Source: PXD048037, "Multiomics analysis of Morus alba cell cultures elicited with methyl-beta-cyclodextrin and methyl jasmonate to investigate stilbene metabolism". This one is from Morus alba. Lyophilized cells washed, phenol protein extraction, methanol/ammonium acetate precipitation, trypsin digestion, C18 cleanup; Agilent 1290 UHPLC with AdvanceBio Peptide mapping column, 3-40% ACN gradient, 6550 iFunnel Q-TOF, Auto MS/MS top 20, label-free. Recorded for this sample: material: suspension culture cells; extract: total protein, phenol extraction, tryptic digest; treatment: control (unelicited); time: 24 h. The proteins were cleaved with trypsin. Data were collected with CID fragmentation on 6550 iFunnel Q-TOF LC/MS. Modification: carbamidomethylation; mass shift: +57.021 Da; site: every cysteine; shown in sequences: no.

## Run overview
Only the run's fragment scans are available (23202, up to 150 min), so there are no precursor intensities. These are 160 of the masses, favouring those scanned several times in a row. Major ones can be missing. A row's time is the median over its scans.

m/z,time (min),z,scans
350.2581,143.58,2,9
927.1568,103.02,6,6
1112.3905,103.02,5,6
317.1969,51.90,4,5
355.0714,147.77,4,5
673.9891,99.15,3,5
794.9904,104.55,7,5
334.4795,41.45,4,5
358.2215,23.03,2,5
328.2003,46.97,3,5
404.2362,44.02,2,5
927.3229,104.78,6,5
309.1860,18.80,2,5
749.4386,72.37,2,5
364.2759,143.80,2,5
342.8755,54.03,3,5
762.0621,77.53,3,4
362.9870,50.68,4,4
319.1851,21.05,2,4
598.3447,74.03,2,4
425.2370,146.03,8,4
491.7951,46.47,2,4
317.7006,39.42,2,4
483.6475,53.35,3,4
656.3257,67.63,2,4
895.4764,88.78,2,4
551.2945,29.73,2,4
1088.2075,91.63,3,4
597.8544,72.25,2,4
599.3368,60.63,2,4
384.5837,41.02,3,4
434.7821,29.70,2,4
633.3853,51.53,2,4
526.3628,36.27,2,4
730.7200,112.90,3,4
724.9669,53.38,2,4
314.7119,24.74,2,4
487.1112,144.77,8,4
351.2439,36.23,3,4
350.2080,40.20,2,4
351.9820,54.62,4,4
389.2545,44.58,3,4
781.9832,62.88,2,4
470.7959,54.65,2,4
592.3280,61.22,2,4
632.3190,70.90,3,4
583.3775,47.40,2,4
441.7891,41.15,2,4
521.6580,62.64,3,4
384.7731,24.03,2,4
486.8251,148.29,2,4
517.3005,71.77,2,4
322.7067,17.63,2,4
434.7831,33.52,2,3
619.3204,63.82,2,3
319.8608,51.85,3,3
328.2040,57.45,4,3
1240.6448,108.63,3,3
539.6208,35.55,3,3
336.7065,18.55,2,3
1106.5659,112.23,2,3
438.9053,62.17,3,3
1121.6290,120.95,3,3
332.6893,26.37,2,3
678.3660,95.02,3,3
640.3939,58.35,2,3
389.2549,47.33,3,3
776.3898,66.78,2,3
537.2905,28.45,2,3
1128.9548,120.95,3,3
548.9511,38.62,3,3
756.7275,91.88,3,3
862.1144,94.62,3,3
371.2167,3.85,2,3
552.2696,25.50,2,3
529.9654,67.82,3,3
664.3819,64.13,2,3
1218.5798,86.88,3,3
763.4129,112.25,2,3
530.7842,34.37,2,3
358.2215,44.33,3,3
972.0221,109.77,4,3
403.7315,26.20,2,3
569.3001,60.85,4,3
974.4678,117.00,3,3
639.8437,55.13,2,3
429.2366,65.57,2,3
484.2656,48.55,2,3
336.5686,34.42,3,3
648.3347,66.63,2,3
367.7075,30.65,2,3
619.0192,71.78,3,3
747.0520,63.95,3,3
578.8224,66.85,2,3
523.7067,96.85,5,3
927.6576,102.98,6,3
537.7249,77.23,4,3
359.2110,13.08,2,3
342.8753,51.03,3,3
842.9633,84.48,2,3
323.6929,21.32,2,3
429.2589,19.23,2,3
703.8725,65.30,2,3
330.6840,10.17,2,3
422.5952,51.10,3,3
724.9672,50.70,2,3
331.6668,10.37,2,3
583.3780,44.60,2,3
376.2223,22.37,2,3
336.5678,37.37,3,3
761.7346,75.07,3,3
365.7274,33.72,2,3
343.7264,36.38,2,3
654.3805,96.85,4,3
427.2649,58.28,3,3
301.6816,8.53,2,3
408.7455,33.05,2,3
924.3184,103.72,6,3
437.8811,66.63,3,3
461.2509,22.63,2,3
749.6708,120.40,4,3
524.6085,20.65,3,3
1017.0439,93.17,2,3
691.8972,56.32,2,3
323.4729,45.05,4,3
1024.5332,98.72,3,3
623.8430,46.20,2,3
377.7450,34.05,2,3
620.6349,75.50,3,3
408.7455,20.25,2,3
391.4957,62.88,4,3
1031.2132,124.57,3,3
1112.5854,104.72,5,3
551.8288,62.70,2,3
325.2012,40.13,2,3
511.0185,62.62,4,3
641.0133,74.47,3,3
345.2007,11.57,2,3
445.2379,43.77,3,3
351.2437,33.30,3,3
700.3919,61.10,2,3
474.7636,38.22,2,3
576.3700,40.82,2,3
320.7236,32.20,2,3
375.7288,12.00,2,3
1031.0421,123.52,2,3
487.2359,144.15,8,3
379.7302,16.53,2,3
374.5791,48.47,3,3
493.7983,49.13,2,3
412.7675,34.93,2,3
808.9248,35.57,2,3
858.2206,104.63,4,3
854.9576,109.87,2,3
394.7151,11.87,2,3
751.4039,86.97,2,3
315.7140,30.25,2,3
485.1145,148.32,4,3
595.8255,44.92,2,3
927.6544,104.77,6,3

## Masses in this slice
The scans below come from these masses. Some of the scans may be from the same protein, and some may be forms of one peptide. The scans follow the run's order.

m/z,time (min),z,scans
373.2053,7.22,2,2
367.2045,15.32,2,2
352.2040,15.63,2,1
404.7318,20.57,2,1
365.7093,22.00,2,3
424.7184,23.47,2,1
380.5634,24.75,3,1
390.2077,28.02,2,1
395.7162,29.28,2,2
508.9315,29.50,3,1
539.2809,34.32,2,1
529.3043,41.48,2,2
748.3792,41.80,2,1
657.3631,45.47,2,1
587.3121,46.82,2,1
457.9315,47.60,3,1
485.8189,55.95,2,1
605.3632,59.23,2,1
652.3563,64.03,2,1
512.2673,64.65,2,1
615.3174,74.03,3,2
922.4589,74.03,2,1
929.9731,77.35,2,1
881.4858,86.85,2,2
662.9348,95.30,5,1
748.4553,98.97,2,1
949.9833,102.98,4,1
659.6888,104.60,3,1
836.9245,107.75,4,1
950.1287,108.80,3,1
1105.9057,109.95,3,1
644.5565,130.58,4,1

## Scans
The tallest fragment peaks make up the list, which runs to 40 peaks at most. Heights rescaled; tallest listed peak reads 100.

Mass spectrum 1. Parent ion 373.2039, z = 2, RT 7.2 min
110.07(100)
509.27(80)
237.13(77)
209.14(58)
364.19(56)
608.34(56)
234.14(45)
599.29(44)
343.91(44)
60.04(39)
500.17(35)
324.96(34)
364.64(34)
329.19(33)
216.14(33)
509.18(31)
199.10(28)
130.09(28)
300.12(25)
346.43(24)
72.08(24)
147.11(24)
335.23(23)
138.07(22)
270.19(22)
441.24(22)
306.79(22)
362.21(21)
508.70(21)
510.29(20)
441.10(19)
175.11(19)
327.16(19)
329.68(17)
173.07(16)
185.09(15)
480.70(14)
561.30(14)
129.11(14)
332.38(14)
Assigned peaks:
| m/z | ion |
|---|---|
| 60.04 | immonium S |
| 72.08 | immonium V |
| 110.07 | immonium H |
| 130.09 | y(1)-NH3 |
| 147.11 | y(1) |
| 209.14 | a(2) |
| 234.14 | y(2) |
| 237.13 | b(2) |
| 362.21 | y(4) |
| 364.19 | precursor-H2O++ |
| 509.27 | y(5) |
| 599.29 | b(6) |
| 608.34 | y(6) |
Call: HVFGASK
Probability correct: 0.98
Protein: Quinone oxidoreductase-like protein (L484_020498, W9SPT9, Morus notabilis)

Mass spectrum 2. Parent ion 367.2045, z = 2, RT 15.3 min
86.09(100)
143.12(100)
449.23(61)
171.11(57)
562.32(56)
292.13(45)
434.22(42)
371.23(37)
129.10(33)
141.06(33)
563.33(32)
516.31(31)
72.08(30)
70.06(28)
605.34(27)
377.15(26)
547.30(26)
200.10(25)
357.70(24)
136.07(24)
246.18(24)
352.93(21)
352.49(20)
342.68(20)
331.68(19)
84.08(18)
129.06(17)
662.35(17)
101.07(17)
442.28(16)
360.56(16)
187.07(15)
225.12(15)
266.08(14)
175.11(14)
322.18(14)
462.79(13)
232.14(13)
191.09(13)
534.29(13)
Assigned peaks: none made
Call: unknown

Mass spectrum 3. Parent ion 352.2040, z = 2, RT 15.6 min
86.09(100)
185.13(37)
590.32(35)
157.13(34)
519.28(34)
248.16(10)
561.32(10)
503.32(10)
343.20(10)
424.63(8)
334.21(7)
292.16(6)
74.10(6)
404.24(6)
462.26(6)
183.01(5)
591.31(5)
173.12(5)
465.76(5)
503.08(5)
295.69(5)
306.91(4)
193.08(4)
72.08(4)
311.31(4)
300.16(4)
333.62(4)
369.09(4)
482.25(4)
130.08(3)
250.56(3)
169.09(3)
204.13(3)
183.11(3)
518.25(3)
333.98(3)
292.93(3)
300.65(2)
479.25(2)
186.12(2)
Assigned peaks:
| m/z | ion |
|---|---|
| 86.09 | immonium L/I |
| 130.08 | y(1)-NH3 |
| 157.13 | a(2) |
| 185.13 | b(2) |
| 204.13 | y(2) |
| 300.16 | b(3) |
| 343.20 | precursor-H2O++ |
| 519.28 | y(5) |
| 590.32 | y(6) |
Call: LADLSGK
Probability correct: 0.65
Other contenders: IADISGK, probability 0.15
Protein: Phosphoglycerate kinase (L484_003011, W9R524, Morus notabilis), if the peptide is right

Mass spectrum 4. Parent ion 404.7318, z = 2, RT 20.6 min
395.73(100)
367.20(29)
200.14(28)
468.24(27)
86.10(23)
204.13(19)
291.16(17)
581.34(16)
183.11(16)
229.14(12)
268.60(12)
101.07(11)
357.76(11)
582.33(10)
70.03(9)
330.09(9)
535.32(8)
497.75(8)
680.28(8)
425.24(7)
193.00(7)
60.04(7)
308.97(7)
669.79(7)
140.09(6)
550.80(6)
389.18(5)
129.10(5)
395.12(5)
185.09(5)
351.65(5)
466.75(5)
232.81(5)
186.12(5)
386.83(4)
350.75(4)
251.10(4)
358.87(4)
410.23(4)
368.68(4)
Assigned peaks:
| m/z | ion |
|---|---|
| 86.10 | immonium L/I |
| 101.07 | a(1) |
| 186.12 | y(2)-H2O |
| 200.14 | a(2) |
| 204.13 | y(2) |
| 291.16 | y(5)++ |
| 367.20 | y(3) |
| 395.73 | precursor-H2O++ |
| 425.24 | b(4)-NH3 |
| 468.24 | y(4) |
Call: QVLTYGK
Probability correct: 0.98
Protein: Complex III subunit II (a-MPP, Q948V5, Morus alba)

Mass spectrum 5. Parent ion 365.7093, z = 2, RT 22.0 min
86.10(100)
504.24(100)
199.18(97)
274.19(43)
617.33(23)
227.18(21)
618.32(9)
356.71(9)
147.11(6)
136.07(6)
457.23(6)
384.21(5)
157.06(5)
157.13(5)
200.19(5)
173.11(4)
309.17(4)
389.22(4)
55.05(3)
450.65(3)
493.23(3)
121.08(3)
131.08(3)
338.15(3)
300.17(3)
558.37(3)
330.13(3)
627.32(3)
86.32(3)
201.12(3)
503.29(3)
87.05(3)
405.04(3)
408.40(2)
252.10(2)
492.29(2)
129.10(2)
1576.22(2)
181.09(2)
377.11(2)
Assigned peaks:
| m/z | ion |
|---|---|
| 86.10 | immonium L/I |
| 129.10 | y(1)-H2O |
| 199.18 | a(2) |
| 227.18 | b(2) |
| 309.17 | y(6)++ |
| 356.71 | precursor-H2O++ |
| 504.24 | y(5) |
| 617.33 | y(6) |
Call: LLDQGGK
Probability correct: 0.35
Protein: Glutamate receptor (L484_013722, W9QLD9, Morus notabilis), if the peptide is right

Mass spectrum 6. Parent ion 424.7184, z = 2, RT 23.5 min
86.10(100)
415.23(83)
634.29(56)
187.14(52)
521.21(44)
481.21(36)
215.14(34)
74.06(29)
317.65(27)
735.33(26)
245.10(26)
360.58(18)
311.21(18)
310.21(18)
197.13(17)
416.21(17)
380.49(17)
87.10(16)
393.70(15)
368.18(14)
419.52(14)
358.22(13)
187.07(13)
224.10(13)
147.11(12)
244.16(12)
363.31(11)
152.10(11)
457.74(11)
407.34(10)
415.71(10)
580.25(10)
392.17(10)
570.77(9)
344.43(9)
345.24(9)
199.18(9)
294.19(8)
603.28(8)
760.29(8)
Assigned peaks:
| m/z | ion |
|---|---|
| 74.06 | immonium T |
| 86.10 | immonium L/I |
| 87.10 | immonium L/I iso1 |
| 187.14 | a(2) |
| 197.13 | b(2)-H2O |
| 215.14 | b(2) |
| 310.21 | b(3)-H2O |
| 317.65 | y(5)++ |
| 368.18 | y(6)++ |
| 415.71 | precursor-H2O++ |
| 521.21 | y(4) |
| 634.29 | y(5) |
| 735.33 | y(6) |
Call: LTICEGR
Probability correct: 0.85
Protein: Altered inheritance of mitochondria protein 32 (L484_020571, W9SPZ8, Morus notabilis)

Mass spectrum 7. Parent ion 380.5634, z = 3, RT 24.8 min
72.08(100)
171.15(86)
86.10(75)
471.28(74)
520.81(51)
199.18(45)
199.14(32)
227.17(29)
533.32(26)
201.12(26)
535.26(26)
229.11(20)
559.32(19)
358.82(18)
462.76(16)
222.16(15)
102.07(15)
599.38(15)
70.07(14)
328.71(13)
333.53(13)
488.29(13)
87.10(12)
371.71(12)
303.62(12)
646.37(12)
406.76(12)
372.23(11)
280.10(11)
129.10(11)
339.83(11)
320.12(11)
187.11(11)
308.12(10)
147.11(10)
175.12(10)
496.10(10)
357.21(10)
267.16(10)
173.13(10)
Assigned peaks:
| m/z | ion |
|---|---|
| 70.07 | immonium P |
| 72.08 | immonium V |
| 86.10 | immonium L/I |
| 147.11 | y(1) |
| 171.15 | a(2) |
| 199.14 | b(2) |
| 357.21 | y(6)++ |
| 372.23 | y(3)-NH3 |
| 406.76 | y(7)++ |
| 462.76 | y(8)-NH3++ |
| 471.28 | y(8)++ |
| 488.29 | b(9)-H2O++ |
| 520.81 | y(9)++ |
| 599.38 | y(5) |
Call: VVEVNPINKK
Probability correct: 0.95
Protein: Prostaglandin E synthase 2 (L484_015996, W9R9U2, Morus notabilis)

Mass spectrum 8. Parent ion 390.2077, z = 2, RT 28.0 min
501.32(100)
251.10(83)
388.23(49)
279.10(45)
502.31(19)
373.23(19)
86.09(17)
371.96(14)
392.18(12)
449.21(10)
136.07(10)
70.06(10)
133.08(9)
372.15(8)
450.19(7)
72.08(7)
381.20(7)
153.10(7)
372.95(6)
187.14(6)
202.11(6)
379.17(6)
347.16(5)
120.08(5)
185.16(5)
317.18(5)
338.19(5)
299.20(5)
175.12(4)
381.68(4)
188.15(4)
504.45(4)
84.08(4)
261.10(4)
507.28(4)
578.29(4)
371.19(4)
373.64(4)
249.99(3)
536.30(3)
Assigned peaks:
| m/z | ion |
|---|---|
| 72.08 | immonium V |
| 86.09 | immonium L/I |
| 136.07 | immonium Y |
| 251.10 | a(2) |
| 279.10 | b(2) |
| 381.20 | precursor-H2O++ |
| 388.23 | y(4) |
| 392.18 | b(3) |
| 501.32 | y(5) |
Call: DYLGGVR
Probability correct: 0.60
Protein: DUF4057 domain-containing protein (L484_021568, W9S3B2, Morus notabilis), if the peptide is right

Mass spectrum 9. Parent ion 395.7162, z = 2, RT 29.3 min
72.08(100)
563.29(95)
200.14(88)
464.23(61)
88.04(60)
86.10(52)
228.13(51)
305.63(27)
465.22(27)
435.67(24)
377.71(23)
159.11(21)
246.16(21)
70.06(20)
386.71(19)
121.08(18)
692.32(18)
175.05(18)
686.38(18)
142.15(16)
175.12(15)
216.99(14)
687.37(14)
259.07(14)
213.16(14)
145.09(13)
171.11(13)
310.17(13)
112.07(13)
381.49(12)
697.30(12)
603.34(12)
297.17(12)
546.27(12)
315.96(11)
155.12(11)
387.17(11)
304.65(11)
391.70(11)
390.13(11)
Assigned peaks:
| m/z | ion |
|---|---|
| 72.08 | immonium V |
| 86.10 | immonium L/I |
| 175.12 | y(1) |
| 200.14 | a(2) |
| 213.16 | internal LV |
| 228.13 | b(2) |
| 310.17 | b(3)-NH3 |
| 386.71 | precursor-H2O++ |
| 464.23 | y(4) |
| 546.27 | y(5)-NH3 |
| 563.29 | y(5) |
Call: NLVSMAR
Probability correct: 0.75
Protein: Protein FLX-like 3 (L484_004540, W9SJA0, Morus notabilis), if the peptide is right

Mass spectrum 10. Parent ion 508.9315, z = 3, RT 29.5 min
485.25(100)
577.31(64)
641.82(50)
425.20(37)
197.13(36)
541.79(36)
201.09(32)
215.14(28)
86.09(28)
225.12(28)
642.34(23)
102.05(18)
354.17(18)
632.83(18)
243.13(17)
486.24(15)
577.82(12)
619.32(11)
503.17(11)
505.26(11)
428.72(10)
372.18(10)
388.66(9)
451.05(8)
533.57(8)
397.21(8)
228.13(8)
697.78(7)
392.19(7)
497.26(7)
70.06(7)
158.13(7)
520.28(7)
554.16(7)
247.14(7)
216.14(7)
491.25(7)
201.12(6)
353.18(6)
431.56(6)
Assigned peaks:
| m/z | ion |
|---|---|
| 86.09 | immonium L/I |
| 102.05 | a(1) |
| 201.09 | internal EA |
| 215.14 | a(2) |
| 225.12 | b(2)-H2O |
| 228.13 | internal VQ |
| 243.13 | b(2) |
| 354.17 | b(3)-H2O |
| 372.18 | b(3) |
| 425.20 | b(4)-H2O |
| 485.25 | y(10)++ |
| 491.25 | y(5) |
| 541.79 | y(11)++ |
| 577.31 | y(12)++ |
| 619.32 | y(6) |
| 632.83 | y(13)-H2O++ |
| 641.82 | y(13)++ |
Call: EIEAIGGHVQASASR
Probability correct: 0.90
Protein: Complex III subunit II (a-MPP, Q948V5, Morus alba)

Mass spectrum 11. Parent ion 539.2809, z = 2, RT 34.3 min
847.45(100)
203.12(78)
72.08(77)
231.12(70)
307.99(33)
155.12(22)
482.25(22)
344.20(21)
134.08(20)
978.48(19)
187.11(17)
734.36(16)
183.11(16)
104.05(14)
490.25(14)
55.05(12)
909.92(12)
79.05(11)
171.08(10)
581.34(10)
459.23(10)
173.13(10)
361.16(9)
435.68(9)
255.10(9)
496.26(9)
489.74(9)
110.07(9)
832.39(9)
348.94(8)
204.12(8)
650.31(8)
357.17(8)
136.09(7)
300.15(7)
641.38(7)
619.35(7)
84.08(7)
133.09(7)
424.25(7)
Assigned peaks:
| m/z | ion |
|---|---|
| 72.08 | immonium V |
| 104.05 | immonium M |
| 203.12 | a(2) |
| 231.12 | b(2) |
| 344.20 | b(3) |
| 459.23 | b(4) |
| 489.74 | y(9)++ |
| 619.35 | y(6) |
| 734.36 | y(7) |
| 847.45 | y(8) |
| 978.48 | y(9) |
Call: VMLDSQGLSK
Probability correct: 0.90
Protein: Polyadenylate-binding protein (L484_002728, W9QI86, Morus notabilis)

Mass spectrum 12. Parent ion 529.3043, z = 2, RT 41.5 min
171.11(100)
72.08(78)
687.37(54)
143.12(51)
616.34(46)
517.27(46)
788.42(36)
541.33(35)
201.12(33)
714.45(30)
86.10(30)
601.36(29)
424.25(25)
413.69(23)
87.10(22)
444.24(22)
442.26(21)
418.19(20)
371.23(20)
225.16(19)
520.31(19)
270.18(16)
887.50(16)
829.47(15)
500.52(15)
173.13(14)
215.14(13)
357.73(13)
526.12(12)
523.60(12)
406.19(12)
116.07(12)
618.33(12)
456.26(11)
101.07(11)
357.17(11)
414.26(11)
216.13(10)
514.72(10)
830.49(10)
Assigned peaks:
| m/z | ion |
|---|---|
| 72.08 | immonium V |
| 86.10 | immonium L/I |
| 143.12 | a(2) |
| 171.11 | b(2) |
| 173.13 | internal VT-CO |
| 201.12 | internal VT |
| 270.18 | b(3) |
| 371.23 | b(4) |
| 418.19 | y(3) |
| 424.25 | b(5)-H2O |
| 442.26 | b(5) |
| 444.24 | y(8)++ |
| 517.27 | y(4) |
| 520.31 | precursor-H2O++ |
| 541.33 | b(6) |
| 616.34 | y(5) |
| 687.37 | y(6) |
| 788.42 | y(7) |
| 887.50 | y(8) |
Call: GIVTAVVENR
Probability correct: 0.99
Protein: Uncharacterized protein (L484_007960, W9RBM2, Morus notabilis)

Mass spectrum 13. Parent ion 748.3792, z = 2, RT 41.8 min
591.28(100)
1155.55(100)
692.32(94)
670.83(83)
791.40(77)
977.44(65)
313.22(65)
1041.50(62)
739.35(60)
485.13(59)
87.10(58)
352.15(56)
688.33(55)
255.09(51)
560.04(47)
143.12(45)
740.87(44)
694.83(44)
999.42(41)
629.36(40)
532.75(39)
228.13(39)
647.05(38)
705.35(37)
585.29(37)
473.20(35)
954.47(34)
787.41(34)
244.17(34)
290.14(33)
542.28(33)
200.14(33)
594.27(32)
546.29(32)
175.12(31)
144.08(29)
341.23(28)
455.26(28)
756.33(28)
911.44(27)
Assigned peaks:
| m/z | ion |
|---|---|
| 143.12 | a(2) |
| 175.12 | y(1) |
| 200.14 | a(3) |
| 455.26 | b(5) |
| 591.28 | y(6) |
| 688.33 | b(7)-NH3 |
| 692.32 | y(7) |
| 705.35 | b(7) |
| 787.41 | b(8)-NH3 |
| 791.40 | y(8) |
| 954.47 | y(9) |
| 1041.50 | y(10) |
| 1155.55 | y(11) |
Call: LGGINSYVTGASNSR
Probability correct: 0.99
Protein: Dienelactone hydrolase domain-containing protein (L484_010049, W9RL70, Morus notabilis)

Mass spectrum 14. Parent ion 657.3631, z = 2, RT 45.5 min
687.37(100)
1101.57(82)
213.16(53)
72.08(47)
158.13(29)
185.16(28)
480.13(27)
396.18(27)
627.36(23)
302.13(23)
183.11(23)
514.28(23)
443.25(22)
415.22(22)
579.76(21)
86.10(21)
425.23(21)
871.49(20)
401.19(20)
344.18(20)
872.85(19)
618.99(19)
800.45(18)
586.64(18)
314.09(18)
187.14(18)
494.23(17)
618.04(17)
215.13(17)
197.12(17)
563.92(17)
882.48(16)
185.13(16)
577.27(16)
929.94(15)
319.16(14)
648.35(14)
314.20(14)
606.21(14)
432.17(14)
Assigned peaks:
| m/z | ion |
|---|---|
| 72.08 | immonium V |
| 86.10 | immonium L/I |
| 185.13 | internal AI |
| 185.16 | a(2) |
| 213.16 | b(2) |
| 302.13 | internal TEA |
| 314.20 | b(3) |
| 344.18 | y(7)++ |
| 415.22 | internal ITEA |
| 425.23 | b(4)-H2O |
| 443.25 | b(4) |
| 514.28 | b(5) |
| 627.36 | b(6) |
| 648.35 | precursor-H2O++ |
| 687.37 | y(7) |
| 800.45 | y(8) |
| 871.49 | y(9) |
| 1101.57 | y(11) |
Call: VITEAIPETVGGK
Probability correct: 0.90
Protein: Delta-1-pyrroline-5-carboxylate synthase (L484_010401, W9RZG1, Morus notabilis)

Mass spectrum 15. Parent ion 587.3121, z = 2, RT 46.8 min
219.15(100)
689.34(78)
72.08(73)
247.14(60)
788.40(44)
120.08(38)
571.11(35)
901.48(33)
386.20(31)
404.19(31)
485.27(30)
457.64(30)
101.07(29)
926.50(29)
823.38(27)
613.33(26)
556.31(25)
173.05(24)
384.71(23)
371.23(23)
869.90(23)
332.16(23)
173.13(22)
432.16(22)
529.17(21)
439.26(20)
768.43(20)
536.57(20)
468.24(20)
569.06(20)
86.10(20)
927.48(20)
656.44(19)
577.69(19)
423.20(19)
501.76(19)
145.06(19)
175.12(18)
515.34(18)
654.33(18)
Assigned peaks:
| m/z | ion |
|---|---|
| 72.08 | immonium V |
| 86.10 | immonium L/I |
| 101.07 | immonium Q |
| 145.06 | b(2) |
| 175.12 | y(1) |
| 386.20 | b(4) |
| 404.19 | y(4) |
| 468.24 | b(5)-NH3 |
| 485.27 | b(5) |
| 654.33 | b(6)-NH3 |
| 689.34 | y(6) |
| 788.40 | y(7) |
| 901.48 | y(8) |
Call: GSQLVWVGGDR
Probability correct: 0.90
Protein: Next to BRCA1 protein 1 (L484_002063, W9RJB5, Morus notabilis)

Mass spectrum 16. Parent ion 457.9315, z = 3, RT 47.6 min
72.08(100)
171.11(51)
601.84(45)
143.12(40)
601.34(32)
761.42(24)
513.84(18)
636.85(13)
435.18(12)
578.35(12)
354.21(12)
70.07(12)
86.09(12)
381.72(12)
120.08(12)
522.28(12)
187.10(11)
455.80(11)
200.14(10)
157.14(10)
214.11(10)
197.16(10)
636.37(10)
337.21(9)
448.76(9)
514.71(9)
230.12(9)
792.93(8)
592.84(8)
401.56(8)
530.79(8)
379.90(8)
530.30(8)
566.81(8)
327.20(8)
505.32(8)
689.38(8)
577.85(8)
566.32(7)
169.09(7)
Assigned peaks:
| m/z | ion |
|---|---|
| 72.08 | immonium V |
| 86.09 | immonium L/I |
| 120.08 | immonium F |
| 143.12 | a(2) |
| 171.11 | b(2) |
| 327.20 | internal AAAL |
| 530.30 | y(9)++ |
| 601.34 | y(11)++ |
| 601.84 | y(11)++ iso1 |
| 636.85 | y(12)++ |
| 761.42 | y(6) |
Call: VAAAALNPVDFKR
Probability correct: 0.60
Other contenders: VAAAAINPVDFKR, probability 0.30
Protein: a variant or close relative of Quinone oxidoreductase-like protein (L484_020498, W9SPT9, Morus notabilis)

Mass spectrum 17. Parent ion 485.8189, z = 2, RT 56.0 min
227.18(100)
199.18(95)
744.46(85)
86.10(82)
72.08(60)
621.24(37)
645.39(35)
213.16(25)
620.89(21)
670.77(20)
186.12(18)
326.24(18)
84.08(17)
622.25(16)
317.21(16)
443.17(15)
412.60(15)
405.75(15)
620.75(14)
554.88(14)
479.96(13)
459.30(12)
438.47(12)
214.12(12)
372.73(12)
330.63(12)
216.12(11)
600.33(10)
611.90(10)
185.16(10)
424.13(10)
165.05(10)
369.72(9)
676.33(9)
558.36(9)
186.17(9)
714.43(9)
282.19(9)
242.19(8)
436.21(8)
Assigned peaks:
| m/z | ion |
|---|---|
| 72.08 | immonium V |
| 86.10 | immonium L/I |
| 185.16 | internal LV-CO |
| 199.18 | a(2) |
| 213.16 | internal LV |
| 227.18 | b(2) |
| 317.21 | y(3) |
| 326.24 | b(3) |
| 372.73 | y(8)++ |
| 459.30 | y(5) |
| 558.36 | y(6) |
| 645.39 | y(7) |
| 744.46 | y(8) |
Call: LLVSVAAGIK
Probability correct: 0.99
Protein: Pyrroline-5-carboxylate reductase (P5CRI, A0A7S8MU93, Morus alba)

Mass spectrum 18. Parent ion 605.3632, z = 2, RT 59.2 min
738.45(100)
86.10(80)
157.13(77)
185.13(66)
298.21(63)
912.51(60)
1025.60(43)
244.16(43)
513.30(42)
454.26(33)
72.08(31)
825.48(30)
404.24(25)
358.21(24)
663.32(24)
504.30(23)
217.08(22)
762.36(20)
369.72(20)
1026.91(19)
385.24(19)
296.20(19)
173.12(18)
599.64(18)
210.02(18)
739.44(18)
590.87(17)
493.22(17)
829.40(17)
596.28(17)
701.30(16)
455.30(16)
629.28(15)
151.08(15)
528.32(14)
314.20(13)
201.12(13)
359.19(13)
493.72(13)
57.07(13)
Assigned peaks: none made
Call: unknown

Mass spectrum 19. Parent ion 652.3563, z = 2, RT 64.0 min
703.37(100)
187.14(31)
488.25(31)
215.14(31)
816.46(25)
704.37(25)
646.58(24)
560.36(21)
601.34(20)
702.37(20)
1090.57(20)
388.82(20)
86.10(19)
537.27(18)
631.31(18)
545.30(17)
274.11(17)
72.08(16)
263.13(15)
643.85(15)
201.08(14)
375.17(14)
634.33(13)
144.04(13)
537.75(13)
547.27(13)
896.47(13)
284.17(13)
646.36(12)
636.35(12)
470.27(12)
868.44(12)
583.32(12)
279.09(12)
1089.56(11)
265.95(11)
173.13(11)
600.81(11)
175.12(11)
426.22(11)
Assigned peaks:
| m/z | ion |
|---|---|
| 86.10 | immonium L/I |
| 175.12 | y(1) |
| 187.14 | a(2) |
| 215.14 | b(2) |
| 375.17 | internal TSW |
| 488.25 | b(4) |
| 545.30 | y(4) |
| 583.32 | b(5)-H2O |
| 601.34 | b(5) |
| 643.85 | precursor-NH3++ |
| 646.36 | y(5) |
| 703.37 | y(6) |
| 816.46 | y(7) |
| 1089.56 | y(9) |
Call: LTSWIGTLEQR
Probability correct: 0.99
Protein: Altered inheritance of mitochondria protein 32 (L484_020571, W9SPZ8, Morus notabilis)

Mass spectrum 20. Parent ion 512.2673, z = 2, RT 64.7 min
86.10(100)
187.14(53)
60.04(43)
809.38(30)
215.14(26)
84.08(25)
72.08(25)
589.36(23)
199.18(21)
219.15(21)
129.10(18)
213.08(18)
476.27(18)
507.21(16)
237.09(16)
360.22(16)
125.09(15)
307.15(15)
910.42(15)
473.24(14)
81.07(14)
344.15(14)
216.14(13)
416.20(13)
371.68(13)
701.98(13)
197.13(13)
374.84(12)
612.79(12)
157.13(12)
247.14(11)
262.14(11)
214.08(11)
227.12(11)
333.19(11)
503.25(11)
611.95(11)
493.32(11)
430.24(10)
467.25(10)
Assigned peaks:
| m/z | ion |
|---|---|
| 72.08 | immonium V |
| 84.08 | immonium K-NH3 |
| 86.10 | immonium L/I |
| 187.14 | a(2) |
| 197.13 | b(2)-H2O |
| 215.14 | b(2) |
| 333.19 | y(2) |
| 503.25 | precursor-H2O++ |
| 809.38 | y(6) |
| 910.42 | y(7) |
Call: LTVDFDWK
Probability correct: 0.85
Protein: Transmembrane emp24 domain-containing protein 10 (L484_015697, W9SPK8, Morus notabilis)

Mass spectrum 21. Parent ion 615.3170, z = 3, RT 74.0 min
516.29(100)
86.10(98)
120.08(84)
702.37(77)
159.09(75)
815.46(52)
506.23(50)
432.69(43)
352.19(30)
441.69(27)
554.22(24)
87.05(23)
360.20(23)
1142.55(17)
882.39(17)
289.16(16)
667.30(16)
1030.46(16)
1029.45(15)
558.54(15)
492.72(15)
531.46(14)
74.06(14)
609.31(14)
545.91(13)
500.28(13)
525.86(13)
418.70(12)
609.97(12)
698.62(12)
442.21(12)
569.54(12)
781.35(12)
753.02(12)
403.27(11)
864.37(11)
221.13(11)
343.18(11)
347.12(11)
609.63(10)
Assigned peaks:
| m/z | ion |
|---|---|
| 86.10 | immonium L/I |
| 120.08 | immonium F |
| 159.09 | immonium W |
| 289.16 | y(2) |
| 343.18 | y(3)-NH3 |
| 360.20 | y(3) |
| 432.69 | b(8)-H2O++ |
| 441.69 | b(8)++ |
| 506.23 | b(9)-H2O++ |
| 516.29 | y(5) |
| 554.22 | b(5) |
| 609.31 | precursor-H2O+++ |
| 609.63 | precursor-NH3+++ |
| 667.30 | b(6) |
| 702.37 | y(6) |
| 781.35 | b(7) |
| 815.46 | y(7) |
| 864.37 | b(8)-H2O |
| 882.39 | b(8) |
| 1029.45 | b(9) |
| 1142.55 | b(10) |
Call: HETADINTFLWGVANR
Probability correct: 0.90
Protein: Glutamine synthetase (L484_004957, W9SA98, Morus notabilis)

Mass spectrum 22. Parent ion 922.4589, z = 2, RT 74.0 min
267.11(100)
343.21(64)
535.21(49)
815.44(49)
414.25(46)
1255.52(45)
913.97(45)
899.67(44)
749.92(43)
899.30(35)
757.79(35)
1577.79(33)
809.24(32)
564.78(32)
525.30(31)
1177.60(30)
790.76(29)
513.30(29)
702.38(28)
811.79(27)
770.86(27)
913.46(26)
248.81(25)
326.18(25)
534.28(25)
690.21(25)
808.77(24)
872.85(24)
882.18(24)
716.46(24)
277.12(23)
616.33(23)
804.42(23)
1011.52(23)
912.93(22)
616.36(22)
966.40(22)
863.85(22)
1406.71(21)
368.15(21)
Assigned peaks:
| m/z | ion |
|---|---|
| 267.11 | b(2) |
| 368.15 | b(3) |
| 702.38 | y(6) |
| 815.44 | y(7) |
| 913.46 | precursor-H2O++ |
| 913.97 | precursor-H2O++ iso1 |
| 1177.60 | y(10) |
| 1577.79 | y(14) |
Call: HETADINTFLWGVANR
Probability correct: 0.90
Protein: Glutamine synthetase (L484_004957, W9SA98, Morus notabilis)

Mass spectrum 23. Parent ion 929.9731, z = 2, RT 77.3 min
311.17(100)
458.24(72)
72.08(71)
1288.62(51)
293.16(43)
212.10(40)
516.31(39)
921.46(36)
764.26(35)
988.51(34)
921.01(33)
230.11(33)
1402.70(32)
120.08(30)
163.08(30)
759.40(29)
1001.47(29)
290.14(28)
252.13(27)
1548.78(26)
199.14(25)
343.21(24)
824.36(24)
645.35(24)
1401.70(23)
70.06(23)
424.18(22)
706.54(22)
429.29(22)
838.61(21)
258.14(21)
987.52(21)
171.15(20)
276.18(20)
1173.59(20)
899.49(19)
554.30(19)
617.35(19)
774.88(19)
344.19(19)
Assigned peaks:
| m/z | ion |
|---|---|
| 70.06 | immonium P |
| 72.08 | immonium V |
| 120.08 | immonium F |
| 212.10 | b(2) |
| 258.14 | y(2)-NH3 |
| 293.16 | b(3)-H2O |
| 311.17 | b(3) |
| 458.24 | b(4) |
| 516.31 | y(4) |
| 554.30 | b(5)-NH3 |
| 645.35 | y(5) |
| 759.40 | y(6) |
| 774.88 | y(12)++ |
| 921.46 | precursor-NH3++ |
| 987.52 | y(8) |
| 1001.47 | b(8) |
| 1173.59 | y(9) |
| 1288.62 | y(10) |
| 1401.70 | y(11) |
| 1402.70 | y(11) iso1 |
| 1548.78 | y(12) |
Call: NPVFLDWEVNEQLQK
Probability correct: 0.99
Protein: Complex III subunit II (a-MPP, Q948V5, Morus alba)

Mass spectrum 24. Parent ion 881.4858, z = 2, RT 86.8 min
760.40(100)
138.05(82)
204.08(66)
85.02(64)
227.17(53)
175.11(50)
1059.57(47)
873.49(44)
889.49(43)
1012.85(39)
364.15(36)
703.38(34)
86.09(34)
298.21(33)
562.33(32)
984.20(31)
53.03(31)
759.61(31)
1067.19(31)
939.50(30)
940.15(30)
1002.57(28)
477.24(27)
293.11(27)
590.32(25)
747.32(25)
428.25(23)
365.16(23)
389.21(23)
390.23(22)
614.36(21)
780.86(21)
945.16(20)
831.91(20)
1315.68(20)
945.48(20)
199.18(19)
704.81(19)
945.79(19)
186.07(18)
Assigned peaks:
| m/z | ion |
|---|---|
| 199.18 | a(2) |
| 227.17 | b(2) |
| 298.21 | b(3) |
| 389.21 | y(3) |
| 590.32 | b(5) |
| 703.38 | y(7) |
| 760.40 | y(8) |
| 873.49 | y(9) |
| 889.49 | b(7) |
| 1002.57 | b(8) |
| 1059.57 | b(9) |
Call: IIAEYIWIGGSGLDVR
Probability correct: 0.85
Other contenders: IIAEYIWIGGSGIDVR, probability 0.05
Protein: Glutamine synthetase (L484_004957, W9SA98, Morus notabilis)

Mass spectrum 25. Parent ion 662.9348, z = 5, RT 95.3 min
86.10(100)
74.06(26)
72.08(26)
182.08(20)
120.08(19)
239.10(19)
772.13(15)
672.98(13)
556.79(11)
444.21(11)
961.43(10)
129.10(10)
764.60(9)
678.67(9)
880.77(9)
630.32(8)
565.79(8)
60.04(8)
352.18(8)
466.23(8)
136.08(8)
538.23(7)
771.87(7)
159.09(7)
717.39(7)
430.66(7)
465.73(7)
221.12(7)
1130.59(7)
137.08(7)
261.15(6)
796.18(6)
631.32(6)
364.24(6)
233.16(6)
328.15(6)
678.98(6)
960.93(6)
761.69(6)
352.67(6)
Assigned peaks: none made
Call: no confident match

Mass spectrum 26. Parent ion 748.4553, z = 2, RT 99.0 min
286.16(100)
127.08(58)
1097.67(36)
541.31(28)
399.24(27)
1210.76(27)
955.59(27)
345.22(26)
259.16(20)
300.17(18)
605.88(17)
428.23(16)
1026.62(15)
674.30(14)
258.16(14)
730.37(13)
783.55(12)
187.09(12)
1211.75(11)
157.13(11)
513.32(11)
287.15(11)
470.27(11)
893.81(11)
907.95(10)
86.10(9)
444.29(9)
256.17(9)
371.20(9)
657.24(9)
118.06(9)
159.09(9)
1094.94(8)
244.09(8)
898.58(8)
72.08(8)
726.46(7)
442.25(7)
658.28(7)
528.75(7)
Assigned peaks:
| m/z | ion |
|---|---|
| 72.08 | immonium V |
| 86.10 | immonium L/I |
| 256.17 | internal IAA |
| 258.16 | a(2) |
| 286.16 | b(2) |
| 300.17 | internal WI |
| 345.22 | y(3) |
| 399.24 | b(3) |
| 442.25 | internal WIAA |
| 444.29 | y(4) |
| 470.27 | b(4) |
| 513.32 | a(5) |
| 541.31 | b(5) |
| 605.88 | y(12)++ |
| 783.55 | y(7) |
| 898.58 | y(8) |
| 955.59 | y(9) |
| 1026.62 | y(10) |
| 1097.67 | y(11) |
| 1210.76 | y(12) |
Call: VWIAAGDIILVGLR
Probability correct: 0.99
Protein: Eukaryotic translation initiation factor 4C (L484_004042, W9RA44, Morus notabilis)

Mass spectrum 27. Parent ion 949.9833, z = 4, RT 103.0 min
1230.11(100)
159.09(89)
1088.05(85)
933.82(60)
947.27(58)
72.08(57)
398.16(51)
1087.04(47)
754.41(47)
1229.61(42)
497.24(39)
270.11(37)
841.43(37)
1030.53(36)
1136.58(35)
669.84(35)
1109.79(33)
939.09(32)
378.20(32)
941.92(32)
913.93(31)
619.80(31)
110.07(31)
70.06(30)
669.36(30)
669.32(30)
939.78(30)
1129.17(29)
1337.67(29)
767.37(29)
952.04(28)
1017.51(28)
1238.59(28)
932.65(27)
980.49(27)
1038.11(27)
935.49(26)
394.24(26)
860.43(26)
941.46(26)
Assigned peaks:
| m/z | ion |
|---|---|
| 70.06 | immonium P |
| 72.08 | immonium V |
| 110.07 | immonium H |
| 159.09 | immonium W |
| 270.11 | b(3)-H2O |
| 398.16 | internal PGEN |
| 619.80 | b(12)++ |
| 754.41 | b(7) |
| 841.43 | b(8) |
| 860.43 | b(16)-NH3++ |
| 980.49 | y(18)++ |
| 1017.51 | y(10)-H2O |
| 1087.04 | y(20)++ |
| 1136.58 | y(21)++ |
| 1229.61 | y(22)++ |
| 1230.11 | y(22)++ iso1 |
| 1238.59 | b(12) |
| 1337.67 | b(13) |
Call: ASEKPQLSPGENVWVNVDILMTHDVCGPGSIGIFK as its M+2 isotope
Probability correct: 0.60
Protein: 3-isopropylmalate dehydratase (L484_011268, W9RYX0, Morus notabilis), if the peptide is right

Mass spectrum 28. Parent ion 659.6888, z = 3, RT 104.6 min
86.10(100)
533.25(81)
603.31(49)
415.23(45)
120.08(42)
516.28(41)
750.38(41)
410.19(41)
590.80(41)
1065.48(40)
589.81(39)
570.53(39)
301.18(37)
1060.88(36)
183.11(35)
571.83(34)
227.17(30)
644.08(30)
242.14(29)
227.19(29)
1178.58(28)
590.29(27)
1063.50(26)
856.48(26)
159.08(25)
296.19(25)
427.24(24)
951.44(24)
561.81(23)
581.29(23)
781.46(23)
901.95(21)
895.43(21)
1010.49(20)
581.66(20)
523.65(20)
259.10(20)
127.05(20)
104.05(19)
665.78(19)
Assigned peaks:
| m/z | ion |
|---|---|
| 86.10 | immonium L/I |
| 104.05 | immonium M |
| 120.08 | immonium F |
| 159.08 | internal TG |
| 259.10 | internal GGGS |
| 296.19 | b(3)-H2O |
| 301.18 | y(3) |
| 415.23 | y(5) |
| 516.28 | y(6) |
| 533.25 | y(13)++ |
| 581.29 | y(14)-NH3++ |
| 603.31 | y(7) |
| 750.38 | y(8) |
| 781.46 | b(7)-H2O |
| 951.44 | y(11) |
| 1065.48 | y(13) |
| 1178.58 | y(14) |
Call: LTVIQMLLGGGGSFSTGGPGK
Probability correct: 0.90
Protein: Complex III subunit II (a-MPP, Q948V5, Morus alba)

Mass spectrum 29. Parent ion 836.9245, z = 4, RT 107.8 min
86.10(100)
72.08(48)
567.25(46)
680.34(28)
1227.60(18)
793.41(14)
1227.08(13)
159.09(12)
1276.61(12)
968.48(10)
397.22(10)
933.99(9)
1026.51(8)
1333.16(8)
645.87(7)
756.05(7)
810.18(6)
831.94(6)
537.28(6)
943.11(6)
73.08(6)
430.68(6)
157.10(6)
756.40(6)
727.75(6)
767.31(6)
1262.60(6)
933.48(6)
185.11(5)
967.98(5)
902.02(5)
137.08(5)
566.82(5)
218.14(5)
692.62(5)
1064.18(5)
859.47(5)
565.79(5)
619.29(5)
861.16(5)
Assigned peaks:
| m/z | ion |
|---|---|
| 72.08 | immonium V |
| 86.10 | immonium L/I |
| 157.10 | b(2) |
| 159.09 | immonium W |
| 397.22 | y(7)++ |
| 565.79 | b(10)++ |
| 567.25 | y(5) |
| 680.34 | y(6) |
| 756.40 | b(7) |
| 793.41 | y(7) |
| 831.94 | y(15)-NH3++ |
| 933.48 | y(16)++ |
| 933.99 | y(16)++ iso1 |
| 967.98 | b(15)++ |
| 968.48 | b(15)++ iso1 |
| 1026.51 | y(17)++ |
| 1227.08 | b(20)++ |
| 1276.61 | b(21)++ |
| 1333.16 | b(22)++ |
Call: VGSYVHLCTLYWWLRPFGCGVILGGYDR
Probability correct: 0.90
Protein: Proteasome subunit alpha type (L484_013680, W9QQK4, Morus notabilis)

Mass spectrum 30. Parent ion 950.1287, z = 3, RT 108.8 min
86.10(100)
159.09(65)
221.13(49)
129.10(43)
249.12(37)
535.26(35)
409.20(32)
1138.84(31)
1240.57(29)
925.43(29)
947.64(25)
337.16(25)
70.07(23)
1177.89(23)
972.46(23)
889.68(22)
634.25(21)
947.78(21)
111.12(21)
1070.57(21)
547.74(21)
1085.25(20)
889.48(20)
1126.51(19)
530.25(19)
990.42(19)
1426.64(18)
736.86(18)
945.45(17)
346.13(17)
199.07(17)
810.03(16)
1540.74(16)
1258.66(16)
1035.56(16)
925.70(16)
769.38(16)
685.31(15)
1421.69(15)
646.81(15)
Assigned peaks: none made
Call: unknown

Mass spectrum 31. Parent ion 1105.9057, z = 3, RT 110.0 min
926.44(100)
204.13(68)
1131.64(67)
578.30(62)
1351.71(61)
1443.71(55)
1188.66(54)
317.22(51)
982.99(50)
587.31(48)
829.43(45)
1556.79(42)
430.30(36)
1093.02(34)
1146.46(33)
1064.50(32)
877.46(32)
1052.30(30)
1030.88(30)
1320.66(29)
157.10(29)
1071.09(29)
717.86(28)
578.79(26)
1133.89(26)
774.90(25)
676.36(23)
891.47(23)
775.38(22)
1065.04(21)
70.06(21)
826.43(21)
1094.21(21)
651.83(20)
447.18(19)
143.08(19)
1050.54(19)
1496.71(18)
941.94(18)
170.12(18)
Assigned peaks: none made
Call: no peptide assigned

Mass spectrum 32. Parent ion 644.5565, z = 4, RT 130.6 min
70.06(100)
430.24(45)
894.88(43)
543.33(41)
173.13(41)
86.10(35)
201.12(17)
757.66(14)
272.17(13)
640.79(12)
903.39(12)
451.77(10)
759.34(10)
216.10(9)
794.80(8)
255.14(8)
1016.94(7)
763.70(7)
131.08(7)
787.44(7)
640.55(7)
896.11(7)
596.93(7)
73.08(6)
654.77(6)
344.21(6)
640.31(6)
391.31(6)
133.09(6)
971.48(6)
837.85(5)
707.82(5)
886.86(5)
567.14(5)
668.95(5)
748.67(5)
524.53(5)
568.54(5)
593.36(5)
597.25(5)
Assigned peaks:
| m/z | ion |
|---|---|
| 70.06 | immonium P |
| 86.10 | immonium L/I |
| 173.13 | a(2) |
| 201.12 | b(2) |
| 255.14 | y(2)-NH3 |
| 272.17 | y(2) |
| 430.24 | y(4) |
| 543.33 | y(5) |
| 640.31 | precursor-NH3++++ |
| 787.44 | y(7) |
Call: SLSQVLNLMDQFMENPFLSAPR plus a calcium ion in place of two protons (+37.947 Da), site not determined
Probability correct: 0.40
Protein: SHSP domain-containing protein (L484_001270, W9T1J8, Morus notabilis), if the peptide is right

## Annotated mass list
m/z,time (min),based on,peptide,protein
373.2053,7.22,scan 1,HVFGASK,Quinone oxidoreductase-like protein (W9SPT9)
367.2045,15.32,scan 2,unlabelled,-
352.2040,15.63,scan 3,LADLSGK (uncertain),"Phosphoglycerate kinase (W9R524), if the peptide is right"
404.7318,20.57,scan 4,QVLTYGK,a-MPP
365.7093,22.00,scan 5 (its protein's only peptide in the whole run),LLDQGGK (only a guess),"Glutamate receptor (W9QLD9), if the peptide is right (rests on one peptide)"
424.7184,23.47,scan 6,LTICEGR,Altered inheritance of mitochondria protein 32 (W9SPZ8)
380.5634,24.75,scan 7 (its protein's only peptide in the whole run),VVEVNPINKK,Prostaglandin E synthase 2 (W9R9U2) (rests on one peptide)
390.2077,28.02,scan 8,DYLGGVR (uncertain),"DUF4057 domain-containing protein (W9S3B2), if the peptide is right"
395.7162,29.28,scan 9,NLVSMAR (uncertain),"Protein FLX-like 3 (W9SJA0), if the peptide is right"
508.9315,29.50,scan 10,EIEAIGGHVQASASR,a-MPP
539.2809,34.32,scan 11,VMLDSQGLSK,Polyadenylate-binding protein (W9QI86)
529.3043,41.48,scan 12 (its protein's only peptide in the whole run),GIVTAVVENR,Uncharacterized protein (W9RBM2) (rests on one peptide)
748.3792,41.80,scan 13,LGGINSYVTGASNSR,Dienelactone hydrolase domain-containing protein (W9RL70)
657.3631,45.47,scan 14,VITEAIPETVGGK,Delta-1-pyrroline-5-carboxylate synthase (W9RZG1)
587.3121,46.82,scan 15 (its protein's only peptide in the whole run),GSQLVWVGGDR,Next to BRCA1 protein 1 (W9RJB5) (rests on one peptide)
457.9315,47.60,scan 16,VAAAALNPVDFKR (I or L uncertain),a variant or close relative of Quinone oxidoreductase-like protein (W9SPT9)
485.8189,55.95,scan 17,LLVSVAAGIK,P5CRI
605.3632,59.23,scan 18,unlabelled,-
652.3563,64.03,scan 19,LTSWIGTLEQR,Altered inheritance of mitochondria protein 32 (W9SPZ8)
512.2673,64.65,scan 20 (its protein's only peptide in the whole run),LTVDFDWK,Transmembrane emp24 domain-containing protein 10 (W9SPK8) (rests on one peptide)
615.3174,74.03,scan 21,HETADINTFLWGVANR,Glutamine synthetase (W9SA98)
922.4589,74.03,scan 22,HETADINTFLWGVANR,Glutamine synthetase (W9SA98)
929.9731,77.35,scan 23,NPVFLDWEVNEQLQK,a-MPP
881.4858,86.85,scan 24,IIAEYIWIGGSGLDVR,Glutamine synthetase (W9SA98)
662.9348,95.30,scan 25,unlabelled,-
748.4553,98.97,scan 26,VWIAAGDIILVGLR,Eukaryotic translation initiation factor 4C (W9RA44)
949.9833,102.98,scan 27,ASEKPQLSPGENVWVNVDILMTHDVCGPGSIGIFK as its M+2 isotope (uncertain),"3-isopropylmalate dehydratase (W9RYX0), if the peptide is right"
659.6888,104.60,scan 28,LTVIQMLLGGGGSFSTGGPGK,a-MPP
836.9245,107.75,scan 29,VGSYVHLCTLYWWLRPFGCGVILGGYDR,Proteasome subunit alpha type (W9QQK4)
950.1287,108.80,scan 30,unlabelled,-
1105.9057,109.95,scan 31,unlabelled,-
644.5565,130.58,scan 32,SLSQVLNLMDQFMENPFLSAPR + a calcium ion in place of two protons (+37.947 Da) (site open) (only a guess),"SHSP domain-containing protein (W9T1J8), if the peptide is right"

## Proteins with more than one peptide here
- Scans 1 and 16: 2 peptides of Quinone oxidoreductase-like protein (L484_020498, W9SPT9, Morus notabilis) or of its close relatives.
- Scans 4, 10, 23 and 28: 4 peptides of Complex III subunit II (a-MPP, Q948V5, Morus alba). These scans cover residues 138-152, 179-193, 328-348 and 445-451 of its 506 residues.
- Scans 6 and 19: 2 peptides of Altered inheritance of mitochondria protein 32 (L484_020571, W9SPZ8, Morus notabilis). These scans cover residues 135-141 and 373-383 of its 409 residues.
- Scans 21, 22 and 24: 2 peptides of Glutamine synthetase (L484_004957, W9SA98, Morus notabilis). These scans cover residues 19-34 and 296-311 of its 356 residues.